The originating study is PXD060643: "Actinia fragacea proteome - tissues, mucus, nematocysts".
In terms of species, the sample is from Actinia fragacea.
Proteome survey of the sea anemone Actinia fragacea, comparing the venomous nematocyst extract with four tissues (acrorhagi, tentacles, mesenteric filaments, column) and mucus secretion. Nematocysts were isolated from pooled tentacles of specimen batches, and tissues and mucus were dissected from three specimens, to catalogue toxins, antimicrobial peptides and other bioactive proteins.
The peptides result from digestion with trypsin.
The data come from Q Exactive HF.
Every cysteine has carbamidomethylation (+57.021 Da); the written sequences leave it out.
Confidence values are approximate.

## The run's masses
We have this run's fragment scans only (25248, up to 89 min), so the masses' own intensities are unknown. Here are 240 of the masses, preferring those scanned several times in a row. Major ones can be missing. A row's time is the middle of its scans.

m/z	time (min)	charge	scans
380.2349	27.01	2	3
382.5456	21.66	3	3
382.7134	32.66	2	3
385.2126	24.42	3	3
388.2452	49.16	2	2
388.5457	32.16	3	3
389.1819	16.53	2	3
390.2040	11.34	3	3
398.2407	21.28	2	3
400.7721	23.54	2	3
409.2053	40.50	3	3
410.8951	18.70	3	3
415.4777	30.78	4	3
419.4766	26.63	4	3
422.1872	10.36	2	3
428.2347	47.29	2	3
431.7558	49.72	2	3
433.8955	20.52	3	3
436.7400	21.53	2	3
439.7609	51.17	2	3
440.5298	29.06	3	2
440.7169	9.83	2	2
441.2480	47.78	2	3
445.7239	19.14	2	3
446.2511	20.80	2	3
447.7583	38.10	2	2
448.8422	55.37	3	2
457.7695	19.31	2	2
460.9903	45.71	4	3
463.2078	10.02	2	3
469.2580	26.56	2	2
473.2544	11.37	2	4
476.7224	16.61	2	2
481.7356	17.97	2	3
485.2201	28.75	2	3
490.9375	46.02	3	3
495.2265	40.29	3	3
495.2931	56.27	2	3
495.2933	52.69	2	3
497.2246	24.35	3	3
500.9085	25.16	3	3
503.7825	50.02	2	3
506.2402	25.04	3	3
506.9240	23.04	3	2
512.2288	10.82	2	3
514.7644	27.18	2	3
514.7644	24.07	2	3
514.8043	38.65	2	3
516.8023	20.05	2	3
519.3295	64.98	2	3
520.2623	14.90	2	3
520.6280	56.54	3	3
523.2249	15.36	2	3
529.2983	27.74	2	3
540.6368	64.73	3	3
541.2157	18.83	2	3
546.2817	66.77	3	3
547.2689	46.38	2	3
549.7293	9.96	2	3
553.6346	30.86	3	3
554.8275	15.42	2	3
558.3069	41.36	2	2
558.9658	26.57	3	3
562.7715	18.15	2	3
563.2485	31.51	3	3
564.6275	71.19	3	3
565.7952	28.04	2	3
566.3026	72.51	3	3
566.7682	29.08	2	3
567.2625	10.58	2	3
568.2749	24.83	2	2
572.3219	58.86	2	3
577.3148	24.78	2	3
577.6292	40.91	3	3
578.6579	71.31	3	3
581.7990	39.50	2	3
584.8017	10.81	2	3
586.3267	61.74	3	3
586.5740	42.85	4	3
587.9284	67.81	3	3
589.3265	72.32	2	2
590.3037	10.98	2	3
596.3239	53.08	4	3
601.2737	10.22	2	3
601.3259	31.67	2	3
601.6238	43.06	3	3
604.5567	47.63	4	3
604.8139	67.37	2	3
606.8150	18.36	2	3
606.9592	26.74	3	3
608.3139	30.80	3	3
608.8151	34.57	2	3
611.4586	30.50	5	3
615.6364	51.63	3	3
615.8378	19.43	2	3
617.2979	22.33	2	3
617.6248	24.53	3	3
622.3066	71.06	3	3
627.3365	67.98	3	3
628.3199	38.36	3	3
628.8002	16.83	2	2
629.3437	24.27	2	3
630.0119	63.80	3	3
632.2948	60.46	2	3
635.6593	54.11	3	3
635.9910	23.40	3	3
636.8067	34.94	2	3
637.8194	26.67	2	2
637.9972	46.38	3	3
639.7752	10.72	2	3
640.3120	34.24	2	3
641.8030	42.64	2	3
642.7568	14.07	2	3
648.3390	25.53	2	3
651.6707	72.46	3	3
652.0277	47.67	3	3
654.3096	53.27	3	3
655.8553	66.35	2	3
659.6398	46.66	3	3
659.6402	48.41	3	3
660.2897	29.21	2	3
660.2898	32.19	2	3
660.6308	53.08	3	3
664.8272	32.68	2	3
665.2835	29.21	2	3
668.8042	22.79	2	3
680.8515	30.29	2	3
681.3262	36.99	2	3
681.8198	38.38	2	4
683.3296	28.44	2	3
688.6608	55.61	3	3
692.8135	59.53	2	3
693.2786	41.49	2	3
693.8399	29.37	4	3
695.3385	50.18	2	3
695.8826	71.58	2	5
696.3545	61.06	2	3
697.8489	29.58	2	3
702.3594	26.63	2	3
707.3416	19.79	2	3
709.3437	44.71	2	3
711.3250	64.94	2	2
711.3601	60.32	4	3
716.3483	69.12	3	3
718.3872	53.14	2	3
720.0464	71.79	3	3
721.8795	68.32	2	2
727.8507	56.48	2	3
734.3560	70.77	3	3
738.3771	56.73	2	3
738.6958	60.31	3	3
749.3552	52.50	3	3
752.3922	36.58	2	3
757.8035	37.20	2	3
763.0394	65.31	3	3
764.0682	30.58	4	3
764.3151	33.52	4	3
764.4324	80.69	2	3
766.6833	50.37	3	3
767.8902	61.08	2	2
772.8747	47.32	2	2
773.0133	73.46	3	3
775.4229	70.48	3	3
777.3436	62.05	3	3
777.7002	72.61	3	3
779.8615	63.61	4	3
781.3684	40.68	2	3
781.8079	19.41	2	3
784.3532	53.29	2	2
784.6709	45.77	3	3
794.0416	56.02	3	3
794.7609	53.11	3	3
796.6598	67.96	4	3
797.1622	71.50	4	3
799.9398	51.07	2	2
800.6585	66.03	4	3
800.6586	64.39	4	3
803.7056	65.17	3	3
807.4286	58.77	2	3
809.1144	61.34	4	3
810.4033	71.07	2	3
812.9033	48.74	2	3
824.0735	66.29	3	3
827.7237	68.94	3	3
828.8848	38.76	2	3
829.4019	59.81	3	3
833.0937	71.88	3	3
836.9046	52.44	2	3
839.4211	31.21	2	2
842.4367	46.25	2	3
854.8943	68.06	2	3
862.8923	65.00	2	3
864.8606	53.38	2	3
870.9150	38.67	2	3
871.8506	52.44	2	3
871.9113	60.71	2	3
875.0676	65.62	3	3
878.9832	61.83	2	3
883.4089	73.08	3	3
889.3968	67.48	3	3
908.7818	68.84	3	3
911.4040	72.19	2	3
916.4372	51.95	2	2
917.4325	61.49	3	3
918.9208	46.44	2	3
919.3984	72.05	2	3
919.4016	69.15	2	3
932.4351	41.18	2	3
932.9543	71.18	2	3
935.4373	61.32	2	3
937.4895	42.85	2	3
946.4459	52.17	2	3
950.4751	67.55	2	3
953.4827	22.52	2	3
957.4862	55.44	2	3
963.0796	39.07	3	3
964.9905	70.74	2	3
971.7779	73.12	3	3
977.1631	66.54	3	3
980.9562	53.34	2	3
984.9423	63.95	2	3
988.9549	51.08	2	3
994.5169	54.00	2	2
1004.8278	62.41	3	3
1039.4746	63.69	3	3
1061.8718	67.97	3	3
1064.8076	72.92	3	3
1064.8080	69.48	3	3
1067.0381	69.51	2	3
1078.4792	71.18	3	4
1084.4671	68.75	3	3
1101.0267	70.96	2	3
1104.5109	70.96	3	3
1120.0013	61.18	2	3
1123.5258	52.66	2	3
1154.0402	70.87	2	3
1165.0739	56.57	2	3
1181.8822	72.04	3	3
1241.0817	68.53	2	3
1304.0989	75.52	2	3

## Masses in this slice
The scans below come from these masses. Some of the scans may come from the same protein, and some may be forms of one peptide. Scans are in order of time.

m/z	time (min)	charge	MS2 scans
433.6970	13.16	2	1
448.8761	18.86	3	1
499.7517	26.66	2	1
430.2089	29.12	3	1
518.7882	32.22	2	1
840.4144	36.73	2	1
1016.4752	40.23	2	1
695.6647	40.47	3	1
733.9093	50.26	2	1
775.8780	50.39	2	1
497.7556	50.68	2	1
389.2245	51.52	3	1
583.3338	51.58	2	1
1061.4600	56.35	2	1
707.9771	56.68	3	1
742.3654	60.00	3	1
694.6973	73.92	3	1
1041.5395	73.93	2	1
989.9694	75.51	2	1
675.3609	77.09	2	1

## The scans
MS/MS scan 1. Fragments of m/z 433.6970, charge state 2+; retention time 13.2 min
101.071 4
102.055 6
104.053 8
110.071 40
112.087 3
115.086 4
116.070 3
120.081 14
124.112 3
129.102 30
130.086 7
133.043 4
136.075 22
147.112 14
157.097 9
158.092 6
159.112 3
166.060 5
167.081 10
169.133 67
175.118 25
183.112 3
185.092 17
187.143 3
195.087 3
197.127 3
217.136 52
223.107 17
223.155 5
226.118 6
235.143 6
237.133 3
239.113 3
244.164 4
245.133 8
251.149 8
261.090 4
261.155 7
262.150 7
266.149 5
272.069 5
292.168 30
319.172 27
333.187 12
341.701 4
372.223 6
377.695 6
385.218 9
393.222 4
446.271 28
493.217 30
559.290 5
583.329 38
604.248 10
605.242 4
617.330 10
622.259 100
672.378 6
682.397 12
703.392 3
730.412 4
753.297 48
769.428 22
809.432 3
Proposed sequence: LMECASR
ID confidence: firm
Competing matches: none
From: Coadhesin-like (LOC116295811, A0A6P8I3W4, Actinia tenebrosa)
Fragment assignments:
101.071 4 ?
102.055 6 imm E
104.053 8 imm M
110.071 40 ?
112.087 3 imm R-NH3
115.086 4 ?
116.070 3 ?
120.081 14 ?
124.112 3 ?
129.102 30 ?
130.086 7 ?
133.043 4 imm C(cam)
136.075 22 ?
147.112 14 ?
157.097 9 ?
158.092 6 y1-NH3
159.112 3 ?
166.060 5 ?
167.081 10 ?
169.133 67 ?
175.118 25 y1
183.112 3 ?
185.092 17 ?
187.143 3 ?
195.087 3 ?
197.127 3 ?
217.136 52 a2
223.107 17 ?
223.155 5 ?
226.118 6 ?
235.143 6 ?
237.133 3 ?
239.113 3 ?
244.164 4 ?
245.133 8 b2
251.149 8 ?
261.090 4 ?
261.155 7 ?
262.150 7 y2
266.149 5 ?
272.069 5 ?
292.168 30 ?
319.172 27 ?
333.187 12 y3
341.701 4 ?
372.223 6 ?
377.695 6 ?
385.218 9 ?
393.222 4 ?
446.271 28 ?
493.217 30 y4
559.290 5 ?
583.329 38 ?
604.248 10 y5-H2O
605.242 4 b5
617.330 10 ?
622.259 100 y5
672.378 6 ?
682.397 12 ?
703.392 3 ?
730.412 4 ?
753.297 48 y6
769.428 22 ?
809.432 3 ?

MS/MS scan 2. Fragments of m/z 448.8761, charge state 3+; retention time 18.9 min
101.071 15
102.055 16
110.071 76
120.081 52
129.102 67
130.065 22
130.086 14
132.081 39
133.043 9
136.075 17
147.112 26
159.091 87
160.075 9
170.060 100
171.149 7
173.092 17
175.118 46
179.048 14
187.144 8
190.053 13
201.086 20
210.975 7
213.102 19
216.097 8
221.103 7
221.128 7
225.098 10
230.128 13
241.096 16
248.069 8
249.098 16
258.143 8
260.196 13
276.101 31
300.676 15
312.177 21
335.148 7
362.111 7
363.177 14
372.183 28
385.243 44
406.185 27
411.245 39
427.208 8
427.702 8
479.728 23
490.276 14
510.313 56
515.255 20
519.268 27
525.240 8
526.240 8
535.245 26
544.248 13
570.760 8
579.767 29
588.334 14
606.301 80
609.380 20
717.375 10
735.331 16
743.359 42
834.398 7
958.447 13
Proposed sequence: WAESQHSLACR
ID confidence: firm
Competing matches: none
From: Coadhesin-like (LOC116295811, A0A6P8I3W4, Actinia tenebrosa)
Fragment assignments:
101.071 15 imm Q
102.055 16 imm E
110.071 76 imm H
120.081 52 ?
129.102 67 ?
130.065 22 ?
130.086 14 ?
132.081 39 ?
133.043 9 imm C(cam)
136.075 17 ?
147.112 26 ?
159.091 87 imm W
160.075 9 ?
170.060 100 ?
171.149 7 ?
173.092 17 ?
175.118 46 y1
179.048 14 ?
187.144 8 ?
190.053 13 ?
201.086 20 ?
210.975 7 ?
213.102 19 ?
216.097 8 ?
221.103 7 ?
221.128 7 ?
225.098 10 ?
230.128 13 a2
241.096 16 ?
248.069 8 ?
249.098 16 ?
258.143 8 ?
260.196 13 ?
276.101 31 ?
300.676 15 ?
312.177 21 ?
335.148 7 y2
362.111 7 ?
363.177 14 y6-H2O++
372.183 28 y6++
385.243 44 ?
406.185 27 y3
411.245 39 ?
427.208 8 y7-H2O++
427.702 8 y7-NH3++
479.728 23 y8++
490.276 14 ?
510.313 56 ?
515.255 20 ?
519.268 27 y4
525.240 8 ?
526.240 8 ?
535.245 26 y9-H2O++
544.248 13 y9++
570.760 8 y10-H2O++
579.767 29 y10++
588.334 14 ?
606.301 80 y5
609.380 20 ?
717.375 10 ?
735.331 16 ?
743.359 42 y6
834.398 7 ?
958.447 13 y8

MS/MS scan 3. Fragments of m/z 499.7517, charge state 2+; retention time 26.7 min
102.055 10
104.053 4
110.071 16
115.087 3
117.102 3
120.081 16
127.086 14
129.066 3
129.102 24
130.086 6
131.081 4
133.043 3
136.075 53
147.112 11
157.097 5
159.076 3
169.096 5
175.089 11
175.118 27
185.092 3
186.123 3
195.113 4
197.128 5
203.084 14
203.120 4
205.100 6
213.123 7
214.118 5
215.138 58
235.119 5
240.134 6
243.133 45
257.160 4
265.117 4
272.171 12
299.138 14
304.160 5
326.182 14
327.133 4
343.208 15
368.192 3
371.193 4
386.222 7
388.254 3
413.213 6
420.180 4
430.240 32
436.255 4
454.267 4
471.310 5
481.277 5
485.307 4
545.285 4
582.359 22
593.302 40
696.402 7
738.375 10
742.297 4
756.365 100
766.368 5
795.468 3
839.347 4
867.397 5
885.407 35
Proposed sequence: IEYYSPAR
ID confidence: firm
Competing matches: none
From: Coadhesin-like (LOC116295811, A0A6P8I3W4, Actinia tenebrosa)
Fragment assignments:
102.055 10 imm E
104.053 4 ?
110.071 16 ?
115.087 3 ?
117.102 3 ?
120.081 16 ?
127.086 14 ?
129.066 3 ?
129.102 24 ?
130.086 6 ?
131.081 4 ?
133.043 3 ?
136.075 53 imm Y
147.112 11 ?
157.097 5 SP-CO internal
159.076 3 ?
169.096 5 PA internal
175.089 11 ?
175.118 27 y1
185.092 3 SP internal
186.123 3 ?
195.113 4 ?
197.128 5 ?
203.084 14 ?
203.120 4 ?
205.100 6 ?
213.123 7 ?
214.118 5 ?
215.138 58 a2
235.119 5 ?
240.134 6 ?
243.133 45 b2
257.160 4 ?
265.117 4 ?
272.171 12 ?
299.138 14 YY-CO internal
304.160 5 ?
326.182 14 y3-NH3
327.133 4 YY internal
343.208 15 y3
368.192 3 ?
371.193 4 ?
386.222 7 ?
388.254 3 ?
413.213 6 y4-NH3
420.180 4 ?
430.240 32 y4
436.255 4 ?
454.267 4 ?
471.310 5 ?
481.277 5 ?
485.307 4 ?
545.285 4 ?
582.359 22 ?
593.302 40 y5
696.402 7 ?
738.375 10 ?
742.297 4 ?
756.365 100 y6
766.368 5 ?
795.468 3 ?
839.347 4 ?
867.397 5 y7-H2O
885.407 35 y7

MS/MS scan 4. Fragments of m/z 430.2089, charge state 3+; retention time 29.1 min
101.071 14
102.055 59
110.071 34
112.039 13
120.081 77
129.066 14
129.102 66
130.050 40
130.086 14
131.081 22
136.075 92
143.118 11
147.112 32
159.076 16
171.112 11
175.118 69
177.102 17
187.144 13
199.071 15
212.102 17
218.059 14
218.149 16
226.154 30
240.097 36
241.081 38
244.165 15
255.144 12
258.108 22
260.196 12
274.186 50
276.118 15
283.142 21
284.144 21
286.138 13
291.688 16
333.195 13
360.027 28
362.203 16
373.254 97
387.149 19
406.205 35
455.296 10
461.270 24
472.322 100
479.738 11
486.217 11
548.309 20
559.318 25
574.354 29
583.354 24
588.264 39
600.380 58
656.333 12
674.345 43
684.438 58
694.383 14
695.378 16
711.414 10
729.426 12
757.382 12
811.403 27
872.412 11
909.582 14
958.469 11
Proposed sequence: IGCFHDSLSPR
ID confidence: firm
Competing matches: none
From: Coadhesin-like (LOC116295811, A0A6P8I3W4, Actinia tenebrosa)
Fragment assignments:
101.071 14 ?
102.055 59 ?
110.071 34 imm H
112.039 13 ?
120.081 77 imm F
129.066 14 ?
129.102 66 ?
130.050 40 ?
130.086 14 ?
131.081 22 ?
136.075 92 ?
143.118 11 a2
147.112 32 ?
159.076 16 ?
171.112 11 b2
175.118 69 y1
177.102 17 ?
187.144 13 ?
199.071 15 ?
212.102 17 ?
218.059 14 ?
218.149 16 ?
226.154 30 ?
240.097 36 ?
241.081 38 ?
244.165 15 ?
255.144 12 y2-NH3
258.108 22 ?
260.196 12 ?
274.186 50 ?
276.118 15 ?
283.142 21 ?
284.144 21 ?
286.138 13 ?
291.688 16 ?
333.195 13 ?
360.027 28 ?
362.203 16 ?
373.254 97 ?
387.149 19 ?
406.205 35 y7++
455.296 10 ?
461.270 24 ?
472.322 100 ?
479.738 11 y8++
486.217 11 ?
548.309 20 ?
559.318 25 y5
574.354 29 ?
583.354 24 ?
588.264 39 y10++
600.380 58 ?
656.333 12 y6-H2O
674.345 43 y6
684.438 58 ?
694.383 14 ?
695.378 16 ?
711.414 10 ?
729.426 12 ?
757.382 12 ?
811.403 27 y7
872.412 11 ?
909.582 14 ?
958.469 11 y8

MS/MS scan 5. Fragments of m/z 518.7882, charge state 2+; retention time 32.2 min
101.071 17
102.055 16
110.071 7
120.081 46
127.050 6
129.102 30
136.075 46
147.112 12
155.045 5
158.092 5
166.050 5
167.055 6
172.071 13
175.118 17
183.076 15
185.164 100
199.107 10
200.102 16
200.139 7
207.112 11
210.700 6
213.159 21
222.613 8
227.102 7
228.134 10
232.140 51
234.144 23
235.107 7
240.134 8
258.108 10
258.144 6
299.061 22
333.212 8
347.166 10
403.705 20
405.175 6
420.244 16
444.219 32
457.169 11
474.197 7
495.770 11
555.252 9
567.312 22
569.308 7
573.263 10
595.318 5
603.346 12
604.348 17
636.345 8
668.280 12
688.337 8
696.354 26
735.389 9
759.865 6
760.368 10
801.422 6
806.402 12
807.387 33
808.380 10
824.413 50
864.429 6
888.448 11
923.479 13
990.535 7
Proposed sequence: LVQEFSVSK
ID confidence: firm
Competing matches: none
From: Coadhesin-like (LOC116295811, A0A6P8I3W4, Actinia tenebrosa)
Fragment assignments:
101.071 17 imm Q
102.055 16 imm E
110.071 7 ?
120.081 46 imm F
127.050 6 ?
129.102 30 y1-H2O
136.075 46 ?
147.112 12 y1
155.045 5 ?
158.092 5 ?
166.050 5 ?
167.055 6 ?
172.071 13 ?
175.118 17 ?
183.076 15 ?
185.164 100 a2
199.107 10 ?
200.102 16 ?
200.139 7 VQ-CO internal
207.112 11 FS-CO internal
210.700 6 ?
213.159 21 b2
222.613 8 ?
227.102 7 ?
228.134 10 VQ internal
232.140 51 ?
234.144 23 y2
235.107 7 FS internal
240.134 8 ?
258.108 10 QE internal
258.144 6 ?
299.061 22 ?
333.212 8 y3
347.166 10 ?
403.705 20 y7-H2O++
405.175 6 QEF internal
420.244 16 y4
444.219 32 ?
457.169 11 ?
474.197 7 ?
495.770 11 ?
555.252 9 ?
567.312 22 y5
569.308 7 ?
573.263 10 ?
595.318 5 ?
603.346 12 ?
604.348 17 ?
636.345 8 ?
668.280 12 ?
688.337 8 ?
696.354 26 y6
735.389 9 ?
759.865 6 ?
760.368 10 ?
801.422 6 ?
806.402 12 y7-H2O
807.387 33 y7-NH3
808.380 10 ?
824.413 50 y7
864.429 6 ?
888.448 11 ?
923.479 13 y8
990.535 7 ?

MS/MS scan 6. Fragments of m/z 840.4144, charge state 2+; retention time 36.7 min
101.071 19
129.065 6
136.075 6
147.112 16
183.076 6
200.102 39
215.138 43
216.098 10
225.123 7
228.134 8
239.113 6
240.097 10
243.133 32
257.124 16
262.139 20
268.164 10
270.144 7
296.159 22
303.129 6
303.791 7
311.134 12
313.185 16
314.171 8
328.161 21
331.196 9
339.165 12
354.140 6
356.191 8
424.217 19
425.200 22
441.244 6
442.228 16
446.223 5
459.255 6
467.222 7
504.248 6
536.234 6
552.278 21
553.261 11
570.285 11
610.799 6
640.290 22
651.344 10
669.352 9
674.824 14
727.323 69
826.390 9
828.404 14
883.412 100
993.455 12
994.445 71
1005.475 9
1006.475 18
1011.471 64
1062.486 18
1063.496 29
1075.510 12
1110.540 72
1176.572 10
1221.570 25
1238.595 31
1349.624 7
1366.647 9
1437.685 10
Proposed sequence: ELAQQVQGVSSQYDK
ID confidence: firm
Competing matches: none
From: RNA helicase (LOC116288721, A0A6P8H4Y0, Actinia tenebrosa)
Fragment assignments:
101.071 19 imm Q
129.065 6 ?
136.075 6 imm Y
147.112 16 y1
183.076 6 ?
200.102 39 AQ internal
215.138 43 a2
216.098 10 SQ internal
225.123 7 b2-H2O
228.134 8 QV internal
239.113 6 ?
240.097 10 ?
243.133 32 b2
257.124 16 QQ internal
262.139 20 y2
268.164 10 ?
270.144 7 ?
296.159 22 b3-H2O
303.129 6 SSQ internal
303.791 7 ?
311.134 12 ?
313.185 16 LAQ internal
314.171 8 b3
328.161 21 AQQ internal
331.196 9 ?
339.165 12 ?
354.140 6 ?
356.191 8 QQV internal
424.217 19 b4-H2O
425.200 22 y3
441.244 6 LAQQ internal
442.228 16 b4
446.223 5 ?
459.255 6 ?
467.222 7 ?
504.248 6 ?
536.234 6 y4-NH3
552.278 21 b5-H2O
553.261 11 y4
570.285 11 b5
610.799 6 y11-H2O++
640.290 22 y5
651.344 10 b6-H2O
669.352 9 b6
674.824 14 y12-H2O++
727.323 69 y6
826.390 9 y7
828.404 14 ?
883.412 100 y8
993.455 12 y9-H2O
994.445 71 y9-NH3
1005.475 9 ?
1006.475 18 ?
1011.471 64 y9
1062.486 18 ?
1063.496 29 ?
1075.510 12 ?
1110.540 72 y10
1176.572 10 ?
1221.570 25 y11-NH3
1238.595 31 y11
1349.624 7 y12-NH3
1366.647 9 y12
1437.685 10 y13

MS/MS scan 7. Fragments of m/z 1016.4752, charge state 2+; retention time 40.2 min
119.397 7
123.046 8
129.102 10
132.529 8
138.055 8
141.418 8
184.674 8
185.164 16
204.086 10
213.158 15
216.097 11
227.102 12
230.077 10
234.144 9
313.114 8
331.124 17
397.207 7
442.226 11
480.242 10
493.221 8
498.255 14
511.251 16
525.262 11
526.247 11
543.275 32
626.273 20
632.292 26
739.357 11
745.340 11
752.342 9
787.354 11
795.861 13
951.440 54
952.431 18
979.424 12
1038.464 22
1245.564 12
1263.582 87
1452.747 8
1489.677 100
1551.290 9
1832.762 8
Proposed sequence: LVDNTPEPQSPDIDGGYSK
ID confidence: firm
Competing matches: none
From: Coadhesin-like (LOC116295811, A0A6P8I3W4, Actinia tenebrosa)
Fragment assignments:
119.397 7 ?
123.046 8 ?
129.102 10 y1-H2O
132.529 8 ?
138.055 8 ?
141.418 8 ?
184.674 8 ?
185.164 16 a2
204.086 10 ?
213.158 15 b2
216.097 11 NT internal
227.102 12 PE internal
230.077 10 DN internal
234.144 9 y2
313.114 8 DNT-H2O internal
331.124 17 DNT internal
397.207 7 y3
442.226 11 b4
480.242 10 ?
493.221 8 ?
498.255 14 ?
511.251 16 y5
525.262 11 b5-H2O
526.247 11 b5-NH3
543.275 32 b5
626.273 20 y6
632.292 26 y12++
739.357 11 y7
745.340 11 y14++
752.342 9 b7-NH3
787.354 11 y15-NH3++
795.861 13 y15++
951.440 54 y9
952.431 18 ?
979.424 12 ?
1038.464 22 y10
1245.564 12 y12-H2O
1263.582 87 y12
1452.747 8 ?
1489.677 100 y14
1551.290 9 ?
1832.762 8 ?

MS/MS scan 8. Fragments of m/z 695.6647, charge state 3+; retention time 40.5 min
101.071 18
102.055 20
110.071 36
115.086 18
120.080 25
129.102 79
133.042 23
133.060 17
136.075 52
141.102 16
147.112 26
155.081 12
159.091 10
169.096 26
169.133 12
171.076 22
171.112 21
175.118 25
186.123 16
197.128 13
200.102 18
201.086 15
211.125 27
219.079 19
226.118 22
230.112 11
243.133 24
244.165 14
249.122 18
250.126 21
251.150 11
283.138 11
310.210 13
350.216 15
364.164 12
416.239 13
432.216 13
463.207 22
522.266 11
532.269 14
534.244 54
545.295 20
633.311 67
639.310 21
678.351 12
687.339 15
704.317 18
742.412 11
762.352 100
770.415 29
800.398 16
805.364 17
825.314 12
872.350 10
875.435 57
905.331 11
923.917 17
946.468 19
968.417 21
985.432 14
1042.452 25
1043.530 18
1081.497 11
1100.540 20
Proposed sequence: unassigned

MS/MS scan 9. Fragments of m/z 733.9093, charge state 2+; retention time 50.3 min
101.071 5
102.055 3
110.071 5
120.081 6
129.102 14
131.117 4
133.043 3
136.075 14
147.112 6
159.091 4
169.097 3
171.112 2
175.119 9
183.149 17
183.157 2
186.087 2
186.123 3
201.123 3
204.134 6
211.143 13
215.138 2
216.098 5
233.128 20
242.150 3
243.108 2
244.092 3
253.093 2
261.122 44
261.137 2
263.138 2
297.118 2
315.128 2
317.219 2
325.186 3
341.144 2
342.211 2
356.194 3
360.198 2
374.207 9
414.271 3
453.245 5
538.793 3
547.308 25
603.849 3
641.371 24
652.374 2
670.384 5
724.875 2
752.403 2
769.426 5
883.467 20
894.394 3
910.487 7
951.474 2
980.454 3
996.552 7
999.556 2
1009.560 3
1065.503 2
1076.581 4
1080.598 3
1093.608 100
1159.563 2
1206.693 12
Proposed sequence: YPIPINQPLAGQR
ID confidence: firm
Competing matches: none
From: von Willebrand factor A domain-containing protein 7-like (LOC116294290, A0A6P8HRI4, Actinia tenebrosa)
Fragment assignments:
101.071 5 imm Q
102.055 3 ?
110.071 5 ?
120.081 6 ?
129.102 14 ?
131.117 4 ?
133.043 3 ?
136.075 14 imm Y
147.112 6 ?
159.091 4 ?
169.097 3 ?
171.112 2 ?
175.119 9 y1
183.149 17 PI-CO internal
183.157 2 ?
186.087 2 GQ internal
186.123 3 ?
201.123 3 ?
204.134 6 ?
211.143 13 PI internal
215.138 2 ?
216.098 5 ?
233.128 20 a2
242.150 3 LAG internal
243.108 2 b2-H2O
244.092 3 ?
253.093 2 ?
261.122 44 b2
261.137 2 ?
263.138 2 ?
297.118 2 ?
315.128 2 ?
317.219 2 ?
325.186 3 PIN internal
341.144 2 ?
342.211 2 ?
356.194 3 b3-H2O
360.198 2 y3
374.207 9 b3
414.271 3 ?
453.245 5 b4-H2O
538.793 3 y10-NH3++
547.308 25 y10++
603.849 3 y11++
641.371 24 y6
652.374 2 y12++
670.384 5 ?
724.875 2 ?
752.403 2 y7-NH3
769.426 5 y7
883.467 20 y8
894.394 3 ?
910.487 7 ?
951.474 2 ?
980.454 3 ?
996.552 7 y9
999.556 2 ?
1009.560 3 ?
1065.503 2 ?
1076.581 4 y10-NH3
1080.598 3 ?
1093.608 100 y10
1159.563 2 ?
1206.693 12 y11

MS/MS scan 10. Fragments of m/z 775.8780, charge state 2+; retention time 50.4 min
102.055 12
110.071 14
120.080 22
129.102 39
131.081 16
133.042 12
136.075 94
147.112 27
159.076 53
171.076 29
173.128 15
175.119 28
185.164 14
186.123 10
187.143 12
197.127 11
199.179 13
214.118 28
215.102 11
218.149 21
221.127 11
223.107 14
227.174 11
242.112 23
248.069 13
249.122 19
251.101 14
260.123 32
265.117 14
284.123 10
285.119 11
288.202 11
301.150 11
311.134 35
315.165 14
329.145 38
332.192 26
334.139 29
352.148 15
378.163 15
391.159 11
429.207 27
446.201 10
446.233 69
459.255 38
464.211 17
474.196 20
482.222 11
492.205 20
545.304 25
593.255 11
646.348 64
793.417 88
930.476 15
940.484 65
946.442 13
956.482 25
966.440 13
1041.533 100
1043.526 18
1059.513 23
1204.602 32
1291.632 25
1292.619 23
Proposed sequence: TGTSYTFFTVNNAK
ID confidence: firm
Competing matches: none
From: RNA helicase (LOC116288721, A0A6P8H4Y0, Actinia tenebrosa)
Fragment assignments:
102.055 12 ?
110.071 14 ?
120.080 22 imm F
129.102 39 y1-H2O
131.081 16 a2
133.042 12 ?
136.075 94 imm Y
147.112 27 y1
159.076 53 b2
171.076 29 ?
173.128 15 ?
175.119 28 ?
185.164 14 ?
186.123 10 VN-CO internal
187.143 12 ?
197.127 11 ?
199.179 13 ?
214.118 28 VN internal
215.102 11 ?
218.149 21 y2
221.127 11 TF-CO internal
223.107 14 SY-CO internal
227.174 11 ?
242.112 23 b3-H2O
248.069 13 ?
249.122 19 TF internal
251.101 14 SY internal
260.123 32 b3
265.117 14 YT internal
284.123 10 ?
285.119 11 ?
288.202 11 ?
301.150 11 ?
311.134 35 ?
315.165 14 y3-NH3
329.145 38 b4-H2O
332.192 26 y3
334.139 29 TSY-H2O internal
352.148 15 TSY internal
378.163 15 ?
391.159 11 ?
429.207 27 y4-NH3
446.201 10 ?
446.233 69 y4
459.255 38 ?
464.211 17 ?
474.196 20 ?
482.222 11 ?
492.205 20 b5-H2O
545.304 25 y5
593.255 11 b6-H2O
646.348 64 y6
793.417 88 y7
930.476 15 ?
940.484 65 y8
946.442 13 ?
956.482 25 ?
966.440 13 ?
1041.533 100 y9
1043.526 18 ?
1059.513 23 ?
1204.602 32 y10
1291.632 25 y11
1292.619 23 ?

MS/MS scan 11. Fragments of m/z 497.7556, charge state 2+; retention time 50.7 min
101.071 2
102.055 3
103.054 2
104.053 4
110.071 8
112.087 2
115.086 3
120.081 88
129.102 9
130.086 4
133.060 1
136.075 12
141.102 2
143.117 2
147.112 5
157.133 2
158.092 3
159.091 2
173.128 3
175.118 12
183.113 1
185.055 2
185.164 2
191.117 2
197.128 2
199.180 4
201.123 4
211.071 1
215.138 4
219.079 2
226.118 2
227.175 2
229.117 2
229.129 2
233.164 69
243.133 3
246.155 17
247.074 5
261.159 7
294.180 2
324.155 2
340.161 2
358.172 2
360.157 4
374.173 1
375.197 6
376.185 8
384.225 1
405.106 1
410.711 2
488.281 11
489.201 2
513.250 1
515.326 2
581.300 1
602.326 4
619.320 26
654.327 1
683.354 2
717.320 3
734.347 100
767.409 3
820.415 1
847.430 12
Proposed sequence: FIDMLEAR
ID confidence: firm
Competing matches: none
From: RNA helicase (LOC116288721, A0A6P8H4Y0, Actinia tenebrosa)
Fragment assignments:
101.071 2 ?
102.055 3 imm E
103.054 2 ?
104.053 4 imm M
110.071 8 ?
112.087 2 imm R-NH3
115.086 3 ?
120.081 88 imm F
129.102 9 ?
130.086 4 ?
133.060 1 ?
136.075 12 ?
141.102 2 ?
143.117 2 ?
147.112 5 ?
157.133 2 ?
158.092 3 y1-NH3
159.091 2 ?
173.128 3 ?
175.118 12 y1
183.113 1 ?
185.055 2 ?
185.164 2 ?
191.117 2 ?
197.128 2 ?
199.180 4 ?
201.123 4 ID-CO internal
211.071 1 ?
215.138 4 LE-CO internal
219.079 2 DM-CO internal
226.118 2 ?
227.175 2 ?
229.117 2 ID internal
229.129 2 y2-NH3
233.164 69 a2
243.133 3 LE internal
246.155 17 y2
247.074 5 DM internal
261.159 7 b2
294.180 2 ?
324.155 2 ?
340.161 2 ?
358.172 2 b3-H2O
360.157 4 IDM internal
374.173 1 MLE internal
375.197 6 y3
376.185 8 b3
384.225 1 ?
405.106 1 ?
410.711 2 ?
488.281 11 y4
489.201 2 DMLE internal
513.250 1 ?
515.326 2 ?
581.300 1 ?
602.326 4 ?
619.320 26 y5
654.327 1 ?
683.354 2 ?
717.320 3 y6-NH3
734.347 100 y6
767.409 3 ?
820.415 1 ?
847.430 12 y7

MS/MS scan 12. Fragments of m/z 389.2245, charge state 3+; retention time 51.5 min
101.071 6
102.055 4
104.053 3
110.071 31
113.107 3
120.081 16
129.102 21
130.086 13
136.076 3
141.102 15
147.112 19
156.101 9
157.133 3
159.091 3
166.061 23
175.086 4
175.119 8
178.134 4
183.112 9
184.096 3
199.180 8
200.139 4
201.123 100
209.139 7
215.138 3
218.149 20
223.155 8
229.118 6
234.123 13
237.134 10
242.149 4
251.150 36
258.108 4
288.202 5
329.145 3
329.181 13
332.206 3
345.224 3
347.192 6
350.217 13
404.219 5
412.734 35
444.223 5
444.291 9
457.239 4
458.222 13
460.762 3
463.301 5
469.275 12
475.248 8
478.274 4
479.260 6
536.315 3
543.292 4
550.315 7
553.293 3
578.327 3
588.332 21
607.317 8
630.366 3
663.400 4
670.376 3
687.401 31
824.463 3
Proposed sequence: DLIHVLQEAK
ID confidence: firm
Competing matches: none
From: RNA helicase (LOC116288721, A0A6P8H4Y0, Actinia tenebrosa)
Fragment assignments:
101.071 6 imm Q
102.055 4 imm E
104.053 3 ?
110.071 31 imm H
113.107 3 ?
120.081 16 ?
129.102 21 y1-H2O
130.086 13 y1-NH3
136.076 3 ?
141.102 15 ?
147.112 19 y1
156.101 9 ?
157.133 3 ?
159.091 3 ?
166.061 23 ?
175.086 4 ?
175.119 8 ?
178.134 4 ?
183.112 9 ?
184.096 3 ?
199.180 8 ?
200.139 4 y2-H2O
201.123 100 a2
209.139 7 HV-CO internal
215.138 3 ?
218.149 20 y2
223.155 8 IH-CO internal
229.118 6 b2
234.123 13 ?
237.134 10 HV internal
242.149 4 LQ internal
251.150 36 IH internal
258.108 4 QE internal
288.202 5 ?
329.145 3 QEA internal
329.181 13 y3-H2O
332.206 3 ?
345.224 3 ?
347.192 6 y3
350.217 13 IHV internal
404.219 5 y7-NH3++
412.734 35 y7++
444.223 5 ?
444.291 9 ?
457.239 4 y4-H2O
458.222 13 y4-NH3
460.762 3 y8-NH3++
463.301 5 LIHV internal
469.275 12 y8++
475.248 8 y4
478.274 4 HVLQ internal
479.260 6 b4
536.315 3 ?
543.292 4 ?
550.315 7 ?
553.293 3 ?
578.327 3 b5
588.332 21 y5
607.317 8 ?
630.366 3 ?
663.400 4 ?
670.376 3 y6-NH3
687.401 31 y6
824.463 3 y7

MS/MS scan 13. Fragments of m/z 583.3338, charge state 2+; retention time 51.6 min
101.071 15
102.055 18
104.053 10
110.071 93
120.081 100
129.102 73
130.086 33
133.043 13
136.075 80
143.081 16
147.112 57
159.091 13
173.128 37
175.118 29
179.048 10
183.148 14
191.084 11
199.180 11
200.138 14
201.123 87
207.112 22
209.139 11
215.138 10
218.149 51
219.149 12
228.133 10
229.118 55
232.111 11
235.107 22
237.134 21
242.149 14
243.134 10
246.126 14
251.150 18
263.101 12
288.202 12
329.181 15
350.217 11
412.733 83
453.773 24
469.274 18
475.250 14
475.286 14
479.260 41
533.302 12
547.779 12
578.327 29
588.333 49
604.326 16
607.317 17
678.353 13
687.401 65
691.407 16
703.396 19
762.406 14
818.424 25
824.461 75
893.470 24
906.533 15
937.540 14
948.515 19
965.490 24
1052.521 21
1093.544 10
The same neutral mass as scan 12, in a different charge state and at about the same time. The peaks in common include scan 12's y1, y2, y4, y5, y6, y7, y7++ and y8++.
Proposed sequence: DLIHVLQEAK
ID confidence: firm
Competing matches: none
From: RNA helicase (LOC116288721, A0A6P8H4Y0, Actinia tenebrosa)
Fragment assignments:
101.071 15 imm Q
102.055 18 imm E
104.053 10 ?
110.071 93 imm H
120.081 100 ?
129.102 73 y1-H2O
130.086 33 y1-NH3
133.043 13 ?
136.075 80 ?
143.081 16 ?
147.112 57 y1
159.091 13 ?
173.128 37 ?
175.118 29 ?
179.048 10 ?
183.148 14 ?
191.084 11 ?
199.180 11 ?
200.138 14 y2-H2O
201.123 87 a2
207.112 22 ?
209.139 11 HV-CO internal
215.138 10 ?
218.149 51 y2
219.149 12 ?
228.133 10 ?
229.118 55 b2
232.111 11 ?
235.107 22 ?
237.134 21 HV internal
242.149 14 LQ internal
243.134 10 ?
246.126 14 ?
251.150 18 IH internal
263.101 12 ?
288.202 12 ?
329.181 15 y3-H2O
350.217 11 IHV internal
412.733 83 y7++
453.773 24 ?
469.274 18 y8++
475.250 14 y4
475.286 14 ?
479.260 41 b4
533.302 12 ?
547.779 12 ?
578.327 29 b5
588.333 49 y5
604.326 16 ?
607.317 17 ?
678.353 13 ?
687.401 65 y6
691.407 16 b6
703.396 19 ?
762.406 14 ?
818.424 25 ?
824.461 75 y7
893.470 24 ?
906.533 15 ?
937.540 14 y8
948.515 19 b8
965.490 24 ?
1052.521 21 ?
1093.544 10 ?

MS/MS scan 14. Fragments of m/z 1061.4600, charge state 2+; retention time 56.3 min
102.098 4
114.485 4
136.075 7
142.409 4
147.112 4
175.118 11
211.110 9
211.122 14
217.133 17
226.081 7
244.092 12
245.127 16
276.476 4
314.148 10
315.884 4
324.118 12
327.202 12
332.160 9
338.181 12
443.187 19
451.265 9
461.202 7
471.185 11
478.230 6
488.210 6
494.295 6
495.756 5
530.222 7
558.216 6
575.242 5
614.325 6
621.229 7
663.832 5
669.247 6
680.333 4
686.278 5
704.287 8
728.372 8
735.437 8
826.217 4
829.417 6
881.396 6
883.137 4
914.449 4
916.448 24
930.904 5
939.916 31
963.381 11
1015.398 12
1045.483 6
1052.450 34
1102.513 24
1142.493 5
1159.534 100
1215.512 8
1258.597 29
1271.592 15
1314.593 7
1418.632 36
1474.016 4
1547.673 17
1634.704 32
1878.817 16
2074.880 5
Proposed sequence: QDPFSECVGGESTNYIYR
ID confidence: firm
Competing matches: none
From: Coadhesin-like (LOC116295811, A0A6P8I3W4, Actinia tenebrosa)
Fragment assignments:
102.098 4 ?
114.485 4 ?
136.075 7 imm Y
142.409 4 ?
147.112 4 ?
175.118 11 y1
211.110 9 ?
211.122 14 ?
217.133 17 PF-CO internal
226.081 7 b2-H2O
244.092 12 b2
245.127 16 PF internal
276.476 4 ?
314.148 10 PFS-H2O internal
315.884 4 ?
324.118 12 b3-NH3
327.202 12 ?
332.160 9 PFS internal
338.181 12 y2
443.187 19 ?
451.265 9 y3
461.202 7 PFSE internal
471.185 11 b4-NH3
478.230 6 ?
488.210 6 b4
494.295 6 ?
495.756 5 ?
530.222 7 ?
558.216 6 b5-NH3
575.242 5 b5
614.325 6 y4
621.229 7 PFSEC internal
663.832 5 ?
669.247 6 ?
680.333 4 ?
686.278 5 b6-H2O
704.287 8 b6
728.372 8 y5
735.437 8 ?
826.217 4 ?
829.417 6 y6
881.396 6 ?
883.137 4 ?
914.449 4 ?
916.448 24 y7
930.904 5 y16-H2O++
939.916 31 y16++
963.381 11 b8
1015.398 12 ?
1045.483 6 y8
1052.450 34 p-H2O++
1102.513 24 y9
1142.493 5 ?
1159.534 100 y10
1215.512 8 ?
1258.597 29 y11
1271.592 15 ?
1314.593 7 ?
1418.632 36 y12
1474.016 4 ?
1547.673 17 y13
1634.704 32 y14
1878.817 16 y16
2074.880 5 ?

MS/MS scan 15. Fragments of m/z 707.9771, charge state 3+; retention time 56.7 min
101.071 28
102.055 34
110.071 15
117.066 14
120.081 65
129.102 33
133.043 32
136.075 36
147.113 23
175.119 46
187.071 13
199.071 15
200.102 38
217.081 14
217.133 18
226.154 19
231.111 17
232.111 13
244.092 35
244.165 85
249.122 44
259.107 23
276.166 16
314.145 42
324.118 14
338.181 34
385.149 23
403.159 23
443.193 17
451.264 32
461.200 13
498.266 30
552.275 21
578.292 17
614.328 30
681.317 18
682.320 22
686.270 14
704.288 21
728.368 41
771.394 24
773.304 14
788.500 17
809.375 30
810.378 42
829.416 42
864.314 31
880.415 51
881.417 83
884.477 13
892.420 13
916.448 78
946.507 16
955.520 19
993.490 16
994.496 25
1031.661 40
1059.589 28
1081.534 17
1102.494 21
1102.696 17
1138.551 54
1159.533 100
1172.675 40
The same neutral mass as scan 14, in a different charge state and at about the same time. Shared peaks include scan 14's y1, y2, y3, y4, y5, y6, y7 and y10.
Proposed sequence: QDPFSECVGGESTNYIYR
ID confidence: firm
Competing matches: none
From: Coadhesin-like (LOC116295811, A0A6P8I3W4, Actinia tenebrosa)
Fragment assignments:
101.071 28 a1
102.055 34 imm E
110.071 15 ?
117.066 14 ?
120.081 65 imm F
129.102 33 ?
133.043 32 imm C(cam)
136.075 36 imm Y
147.113 23 ?
175.119 46 y1
187.071 13 ?
199.071 15 ?
200.102 38 ?
217.081 14 ?
217.133 18 ?
226.154 19 ?
231.111 17 ?
232.111 13 ?
244.092 35 b2
244.165 85 ?
249.122 44 ?
259.107 23 ?
276.166 16 ?
314.145 42 ?
324.118 14 b3-NH3
338.181 34 y2
385.149 23 ?
403.159 23 ?
443.193 17 ?
451.264 32 y3
461.200 13 PFSE internal
498.266 30 ?
552.275 21 ?
578.292 17 ?
614.328 30 y4
681.317 18 ?
682.320 22 ?
686.270 14 b6-H2O
704.288 21 b6
728.368 41 y5
771.394 24 ?
773.304 14 ?
788.500 17 ?
809.375 30 ?
810.378 42 ?
829.416 42 y6
864.314 31 b7
880.415 51 ?
881.417 83 ?
884.477 13 ?
892.420 13 ?
916.448 78 y7
946.507 16 ?
955.520 19 ?
993.490 16 ?
994.496 25 ?
1031.661 40 ?
1059.589 28 ?
1081.534 17 ?
1102.494 21 ?
1102.696 17 ?
1138.551 54 ?
1159.533 100 y10
1172.675 40 ?

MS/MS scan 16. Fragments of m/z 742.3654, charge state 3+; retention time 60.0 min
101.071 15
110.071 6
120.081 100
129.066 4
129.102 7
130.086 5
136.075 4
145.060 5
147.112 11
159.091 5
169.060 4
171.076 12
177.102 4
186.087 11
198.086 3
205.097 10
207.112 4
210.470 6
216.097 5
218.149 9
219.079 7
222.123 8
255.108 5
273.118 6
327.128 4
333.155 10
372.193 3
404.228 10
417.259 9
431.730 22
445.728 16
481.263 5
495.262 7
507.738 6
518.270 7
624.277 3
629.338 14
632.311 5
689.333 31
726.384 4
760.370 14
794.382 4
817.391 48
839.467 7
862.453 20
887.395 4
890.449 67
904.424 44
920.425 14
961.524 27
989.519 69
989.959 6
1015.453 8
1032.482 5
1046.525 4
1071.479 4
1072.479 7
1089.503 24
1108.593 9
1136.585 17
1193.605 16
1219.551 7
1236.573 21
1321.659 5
Proposed sequence: LNHLHGACENTEEKLSMLK as its M+1 isotope
ID confidence: speculative
Competing matches: none
Fragment assignments:
101.071 15 ?
110.071 6 imm H
120.081 100 ?
129.066 4 ?
129.102 7 y1-H2O
130.086 5 y1-NH3
136.075 4 ?
145.060 5 ?
147.112 11 y1
159.091 5 ?
169.060 4 ?
171.076 12 ?
177.102 4 ?
186.087 11 ?
198.086 3 ?
205.097 10 ?
207.112 4 ?
210.470 6 ?
216.097 5 ?
218.149 9 ?
219.079 7 ?
222.123 8 ?
255.108 5 ?
273.118 6 ?
327.128 4 ?
333.155 10 ?
372.193 3 ?
404.228 10 ?
417.259 9 ?
431.730 22 ?
445.728 16 ?
481.263 5 ?
495.262 7 ?
507.738 6 b9-H2O++
518.270 7 ?
624.277 3 b11++
629.338 14 ?
632.311 5 ?
689.333 31 ?
726.384 4 ?
760.370 14 ?
794.382 4 ?
817.391 48 ?
839.467 7 ?
862.453 20 ?
887.395 4 ?
890.449 67 ?
904.424 44 ?
920.425 14 ?
961.524 27 ?
989.519 69 ?
989.959 6 y17-H2O++
1015.453 8 b9-NH3
1032.482 5 b9
1046.525 4 ?
1071.479 4 ?
1072.479 7 ?
1089.503 24 ?
1108.593 9 ?
1136.585 17 ?
1193.605 16 ?
1219.551 7 ?
1236.573 21 ?
1321.659 5 y11

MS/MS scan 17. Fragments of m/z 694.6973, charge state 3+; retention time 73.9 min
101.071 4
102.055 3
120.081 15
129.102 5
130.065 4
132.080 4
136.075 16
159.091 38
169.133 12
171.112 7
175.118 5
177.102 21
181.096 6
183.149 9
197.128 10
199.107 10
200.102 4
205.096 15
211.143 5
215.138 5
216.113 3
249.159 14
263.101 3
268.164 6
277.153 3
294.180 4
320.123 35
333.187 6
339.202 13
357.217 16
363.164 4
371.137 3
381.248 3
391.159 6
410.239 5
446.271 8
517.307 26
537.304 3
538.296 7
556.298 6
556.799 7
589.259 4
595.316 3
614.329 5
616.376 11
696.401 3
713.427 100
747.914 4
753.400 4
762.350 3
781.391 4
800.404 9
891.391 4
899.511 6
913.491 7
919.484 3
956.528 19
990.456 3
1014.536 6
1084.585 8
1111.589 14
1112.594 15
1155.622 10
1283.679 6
Proposed sequence: GFDAPTPIQAQGWPVALTGR
ID confidence: firm
Competing matches: none
From: RNA helicase (LOC116288721, A0A6P8H4Y0, Actinia tenebrosa)
Fragment assignments:
101.071 4 imm Q
102.055 3 ?
120.081 15 imm F
129.102 5 ?
130.065 4 ?
132.080 4 ?
136.075 16 ?
159.091 38 imm W
169.133 12 PV-CO internal
171.112 7 VA internal
175.118 5 y1
177.102 21 a2
181.096 6 PT-H2O internal
183.149 9 PI-CO internal
197.128 10 PV internal
199.107 10 PT internal
200.102 4 QA internal
205.096 15 b2
211.143 5 PI internal
215.138 5 LT internal
216.113 3 ?
249.159 14 ?
263.101 3 FD internal
268.164 6 PVA internal
277.153 3 ?
294.180 4 ?
320.123 35 b3
333.187 6 y3
339.202 13 PIQ internal
357.217 16 y7++
363.164 4 a4
371.137 3 ?
381.248 3 PVAL internal
391.159 6 b4
410.239 5 PIQA internal
446.271 8 y4
517.307 26 y5
537.304 3 PTPIQ internal
538.296 7 PIQAQ internal
556.298 6 ?
556.799 7 ?
589.259 4 b6
595.316 3 PIQAQG internal
614.329 5 ?
616.376 11 y6
696.401 3 y7-NH3
713.427 100 y7
747.914 4 ?
753.400 4 ?
762.350 3 ?
781.391 4 b8-H2O
800.404 9 ?
891.391 4 ?
899.511 6 y8
913.491 7 ?
919.484 3 ?
956.528 19 y9
990.456 3 ?
1014.536 6 ?
1084.585 8 y10
1111.589 14 ?
1112.594 15 ?
1155.622 10 y11
1283.679 6 y12

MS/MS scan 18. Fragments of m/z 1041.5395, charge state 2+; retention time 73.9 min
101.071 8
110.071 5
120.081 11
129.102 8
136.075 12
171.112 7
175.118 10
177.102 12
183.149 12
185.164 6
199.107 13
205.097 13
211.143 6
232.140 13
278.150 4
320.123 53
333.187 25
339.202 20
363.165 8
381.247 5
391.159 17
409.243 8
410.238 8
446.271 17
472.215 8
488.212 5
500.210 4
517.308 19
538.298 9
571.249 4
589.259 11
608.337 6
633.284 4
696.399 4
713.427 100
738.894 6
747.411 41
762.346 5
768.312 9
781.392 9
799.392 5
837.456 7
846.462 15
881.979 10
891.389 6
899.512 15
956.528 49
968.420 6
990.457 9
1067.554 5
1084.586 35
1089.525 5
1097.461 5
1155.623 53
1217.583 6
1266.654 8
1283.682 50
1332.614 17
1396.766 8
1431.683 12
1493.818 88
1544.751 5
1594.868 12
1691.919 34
The same neutral mass as scan 17, in a different charge state and at about the same time. Recurring here: that scan's y4, y5, y7, y8, y9, y10, y11 and y12.
Proposed sequence: GFDAPTPIQAQGWPVALTGR
ID confidence: firm
Competing matches: none
From: RNA helicase (LOC116288721, A0A6P8H4Y0, Actinia tenebrosa)
Fragment assignments:
101.071 8 imm Q
110.071 5 ?
120.081 11 imm F
129.102 8 ?
136.075 12 ?
171.112 7 VA internal
175.118 10 y1
177.102 12 a2
183.149 12 PI-CO internal
185.164 6 ?
199.107 13 PT internal
205.097 13 b2
211.143 6 PI internal
232.140 13 y2
278.150 4 ?
320.123 53 b3
333.187 25 y3
339.202 20 PIQ internal
363.165 8 a4
381.247 5 PVAL internal
391.159 17 b4
409.243 8 PTPI internal
410.238 8 PIQA internal
446.271 17 y4
472.215 8 ?
488.212 5 b5
500.210 4 ?
517.308 19 y5
538.298 9 PIQAQ internal
571.249 4 b6-H2O
589.259 11 b6
608.337 6 PTPIQA internal
633.284 4 ?
696.399 4 y7-NH3
713.427 100 y7
738.894 6 y14-NH3++
747.411 41 y14++
762.346 5 ?
768.312 9 ?
781.392 9 b8-H2O
799.392 5 b8
837.456 7 y16-H2O++
846.462 15 y16++
881.979 10 y17++
891.389 6 ?
899.512 15 y8
956.528 49 y9
968.420 6 ?
990.457 9 ?
1067.554 5 y10-NH3
1084.586 35 y10
1089.525 5 ?
1097.461 5 ?
1155.623 53 y11
1217.583 6 ?
1266.654 8 y12-NH3
1283.682 50 y12
1332.614 17 ?
1396.766 8 y13
1431.683 12 ?
1493.818 88 y14
1544.751 5 ?
1594.868 12 y15
1691.919 34 y16
Further peaks fit a co-eluting peptide: YSDATLVDQVVEADSQWR [z=2] - y6 762.346, y7 891.389, y8 990.457, y9 1089.525, y10 1217.583, y11 1332.614, y12 1431.683

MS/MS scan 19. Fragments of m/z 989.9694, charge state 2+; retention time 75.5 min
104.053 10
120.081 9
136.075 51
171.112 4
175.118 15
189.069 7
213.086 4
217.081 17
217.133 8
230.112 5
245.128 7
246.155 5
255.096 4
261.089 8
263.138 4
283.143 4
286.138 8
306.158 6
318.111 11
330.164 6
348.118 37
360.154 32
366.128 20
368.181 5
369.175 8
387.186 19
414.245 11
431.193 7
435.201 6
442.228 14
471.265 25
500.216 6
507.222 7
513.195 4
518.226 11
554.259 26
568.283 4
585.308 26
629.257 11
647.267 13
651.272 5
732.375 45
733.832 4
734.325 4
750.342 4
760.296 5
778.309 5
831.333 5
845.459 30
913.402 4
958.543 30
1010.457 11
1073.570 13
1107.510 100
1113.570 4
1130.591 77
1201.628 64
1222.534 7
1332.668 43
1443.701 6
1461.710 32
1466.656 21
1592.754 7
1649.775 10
Proposed sequence: TDLGMEMAGDLLFNGPAAR
ID confidence: firm
Competing matches: none
From: Coadhesin-like (LOC116295811, A0A6P8I3W4, Actinia tenebrosa)
Fragment assignments:
104.053 10 imm M
120.081 9 imm F
136.075 51 ?
171.112 4 LG internal
175.118 15 y1
189.069 7 GM internal
213.086 4 ?
217.081 17 b2
217.133 8 ?
230.112 5 ?
245.128 7 ?
246.155 5 y2
255.096 4 ?
261.089 8 ME internal
263.138 4 ?
283.143 4 ?
286.138 8 DLG internal
306.158 6 ?
318.111 11 GME internal
330.164 6 b3
348.118 37 ?
360.154 32 ?
366.128 20 ?
368.181 5 ?
369.175 8 b4-H2O
387.186 19 b4
414.245 11 y4
431.193 7 LGME internal
435.201 6 ?
442.228 14 ?
471.265 25 y5
500.216 6 b5-H2O
507.222 7 ?
513.195 4 ?
518.226 11 b5
554.259 26 ?
568.283 4 y6-NH3
585.308 26 y6
629.257 11 b6-H2O
647.267 13 b6
651.272 5 ?
732.375 45 y7
733.832 4 ?
734.325 4 ?
750.342 4 ?
760.296 5 b7-H2O
778.309 5 b7
831.333 5 b8-H2O
845.459 30 y8
913.402 4 ?
958.543 30 y9
1010.457 11 ?
1073.570 13 y10
1107.510 100 ?
1113.570 4 y11-NH3
1130.591 77 y11
1201.628 64 y12
1222.534 7 ?
1332.668 43 y13
1443.701 6 y14-H2O
1461.710 32 y14
1466.656 21 ?
1592.754 7 y15
1649.775 10 y16

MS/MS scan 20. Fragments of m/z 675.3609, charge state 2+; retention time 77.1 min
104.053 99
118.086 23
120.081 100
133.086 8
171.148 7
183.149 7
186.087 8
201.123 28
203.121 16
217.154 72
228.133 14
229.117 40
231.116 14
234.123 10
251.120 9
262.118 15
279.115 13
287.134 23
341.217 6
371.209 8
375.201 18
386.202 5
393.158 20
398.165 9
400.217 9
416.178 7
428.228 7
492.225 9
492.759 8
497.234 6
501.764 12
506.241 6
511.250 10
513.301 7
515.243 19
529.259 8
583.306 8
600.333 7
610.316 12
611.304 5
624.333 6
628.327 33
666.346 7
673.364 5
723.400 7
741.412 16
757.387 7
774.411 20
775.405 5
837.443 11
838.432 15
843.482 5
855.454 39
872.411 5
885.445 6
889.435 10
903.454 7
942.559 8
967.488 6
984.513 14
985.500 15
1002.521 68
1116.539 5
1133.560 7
Proposed sequence: VETGQILNFMVV
ID confidence: firm
Competing matches: none
From: von Willebrand factor A domain-containing protein 7-like (LOC116294290, A0A6P8HRI4, Actinia tenebrosa)
Fragment assignments:
104.053 99 imm M
118.086 23 y1
120.081 100 imm F
133.086 8 ?
171.148 7 ?
183.149 7 ?
186.087 8 GQ internal
201.123 28 a2
203.121 16 MV-CO internal
217.154 72 y2
228.133 14 LN internal
229.117 40 b2
231.116 14 MV internal
234.123 10 NF-CO internal
251.120 9 FM-CO internal
262.118 15 NF internal
279.115 13 FM internal
287.134 23 TGQ internal
341.217 6 ILN internal
371.209 8 ?
375.201 18 LNF internal
386.202 5 ?
393.158 20 NFM internal
398.165 9 ?
400.217 9 TGQI internal
416.178 7 ETGQ internal
428.228 7 ?
492.225 9 NFMV internal
492.759 8 ?
497.234 6 b5-H2O
501.764 12 ?
506.241 6 LNFM internal
511.250 10 ?
513.301 7 ?
515.243 19 b5
529.259 8 ?
583.306 8 ?
600.333 7 a6
610.316 12 b6-H2O
611.304 5 b6-NH3
624.333 6 ?
628.327 33 b6
666.346 7 ?
673.364 5 ?
723.400 7 b7-H2O
741.412 16 b7
757.387 7 ?
774.411 20 ?
775.405 5 ?
837.443 11 b8-H2O
838.432 15 b8-NH3
843.482 5 ?
855.454 39 b8
872.411 5 ?
885.445 6 ?
889.435 10 ?
903.454 7 ?
942.559 8 ?
967.488 6 ?
984.513 14 b9-H2O
985.500 15 b9-NH3
1002.521 68 b9
1116.539 5 b10-NH3
1133.560 7 b10

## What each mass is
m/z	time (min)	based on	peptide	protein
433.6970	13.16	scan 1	LMECASR	Coadhesin-like (A0A6P8I3W4)
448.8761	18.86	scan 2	WAESQHSLACR	Coadhesin-like (A0A6P8I3W4)
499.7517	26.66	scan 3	IEYYSPAR	Coadhesin-like (A0A6P8I3W4)
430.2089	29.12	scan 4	IGCFHDSLSPR	Coadhesin-like (A0A6P8I3W4)
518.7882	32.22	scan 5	LVQEFSVSK	Coadhesin-like (A0A6P8I3W4)
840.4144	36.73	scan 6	ELAQQVQGVSSQYDK	RNA helicase (A0A6P8H4Y0)
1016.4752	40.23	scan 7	LVDNTPEPQSPDIDGGYSK	Coadhesin-like (A0A6P8I3W4)
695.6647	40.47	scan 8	no label	-
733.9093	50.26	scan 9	YPIPINQPLAGQR	von Willebrand factor A domain-containing protein 7-like (A0A6P8HRI4)
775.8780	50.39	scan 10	TGTSYTFFTVNNAK	RNA helicase (A0A6P8H4Y0)
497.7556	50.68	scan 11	FIDMLEAR	RNA helicase (A0A6P8H4Y0)
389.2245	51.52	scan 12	DLIHVLQEAK	RNA helicase (A0A6P8H4Y0)
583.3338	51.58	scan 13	DLIHVLQEAK	RNA helicase (A0A6P8H4Y0)
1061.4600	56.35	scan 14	QDPFSECVGGESTNYIYR	Coadhesin-like (A0A6P8I3W4)
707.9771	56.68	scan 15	QDPFSECVGGESTNYIYR	Coadhesin-like (A0A6P8I3W4)
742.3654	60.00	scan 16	LNHLHGACENTEEKLSMLK as its M+1 isotope (only a guess)	-
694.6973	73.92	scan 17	GFDAPTPIQAQGWPVALTGR	RNA helicase (A0A6P8H4Y0)
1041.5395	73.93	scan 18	GFDAPTPIQAQGWPVALTGR	RNA helicase (A0A6P8H4Y0)
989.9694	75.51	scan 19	TDLGMEMAGDLLFNGPAAR	Coadhesin-like (A0A6P8I3W4)
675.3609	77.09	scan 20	VETGQILNFMVV	von Willebrand factor A domain-containing protein 7-like (A0A6P8HRI4)

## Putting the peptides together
- Scans 1, 2, 3, 4, 5, 7, 14, 15 and 19: 8 peptides of Coadhesin-like (LOC116295811, A0A6P8I3W4, Actinia tenebrosa). These scans cover residues 36-46, 73-83, 136-172, 220-226, 258-266, 289-296 and 313-331 of its 422 residues.
- Scans 6, 10, 11, 12, 13, 17 and 18: 5 peptides of RNA helicase (LOC116288721, A0A6P8H4Y0, Actinia tenebrosa). These scans cover residues 161-180, 226-240, 276-283, 486-499 and 503-512 of its 708 residues.
- Scans 9 and 20: 2 peptides of von Willebrand factor A domain-containing protein 7-like (LOC116294290, A0A6P8HRI4, Actinia tenebrosa). These scans cover residues 471-483 and 660-671 of its 671 residues.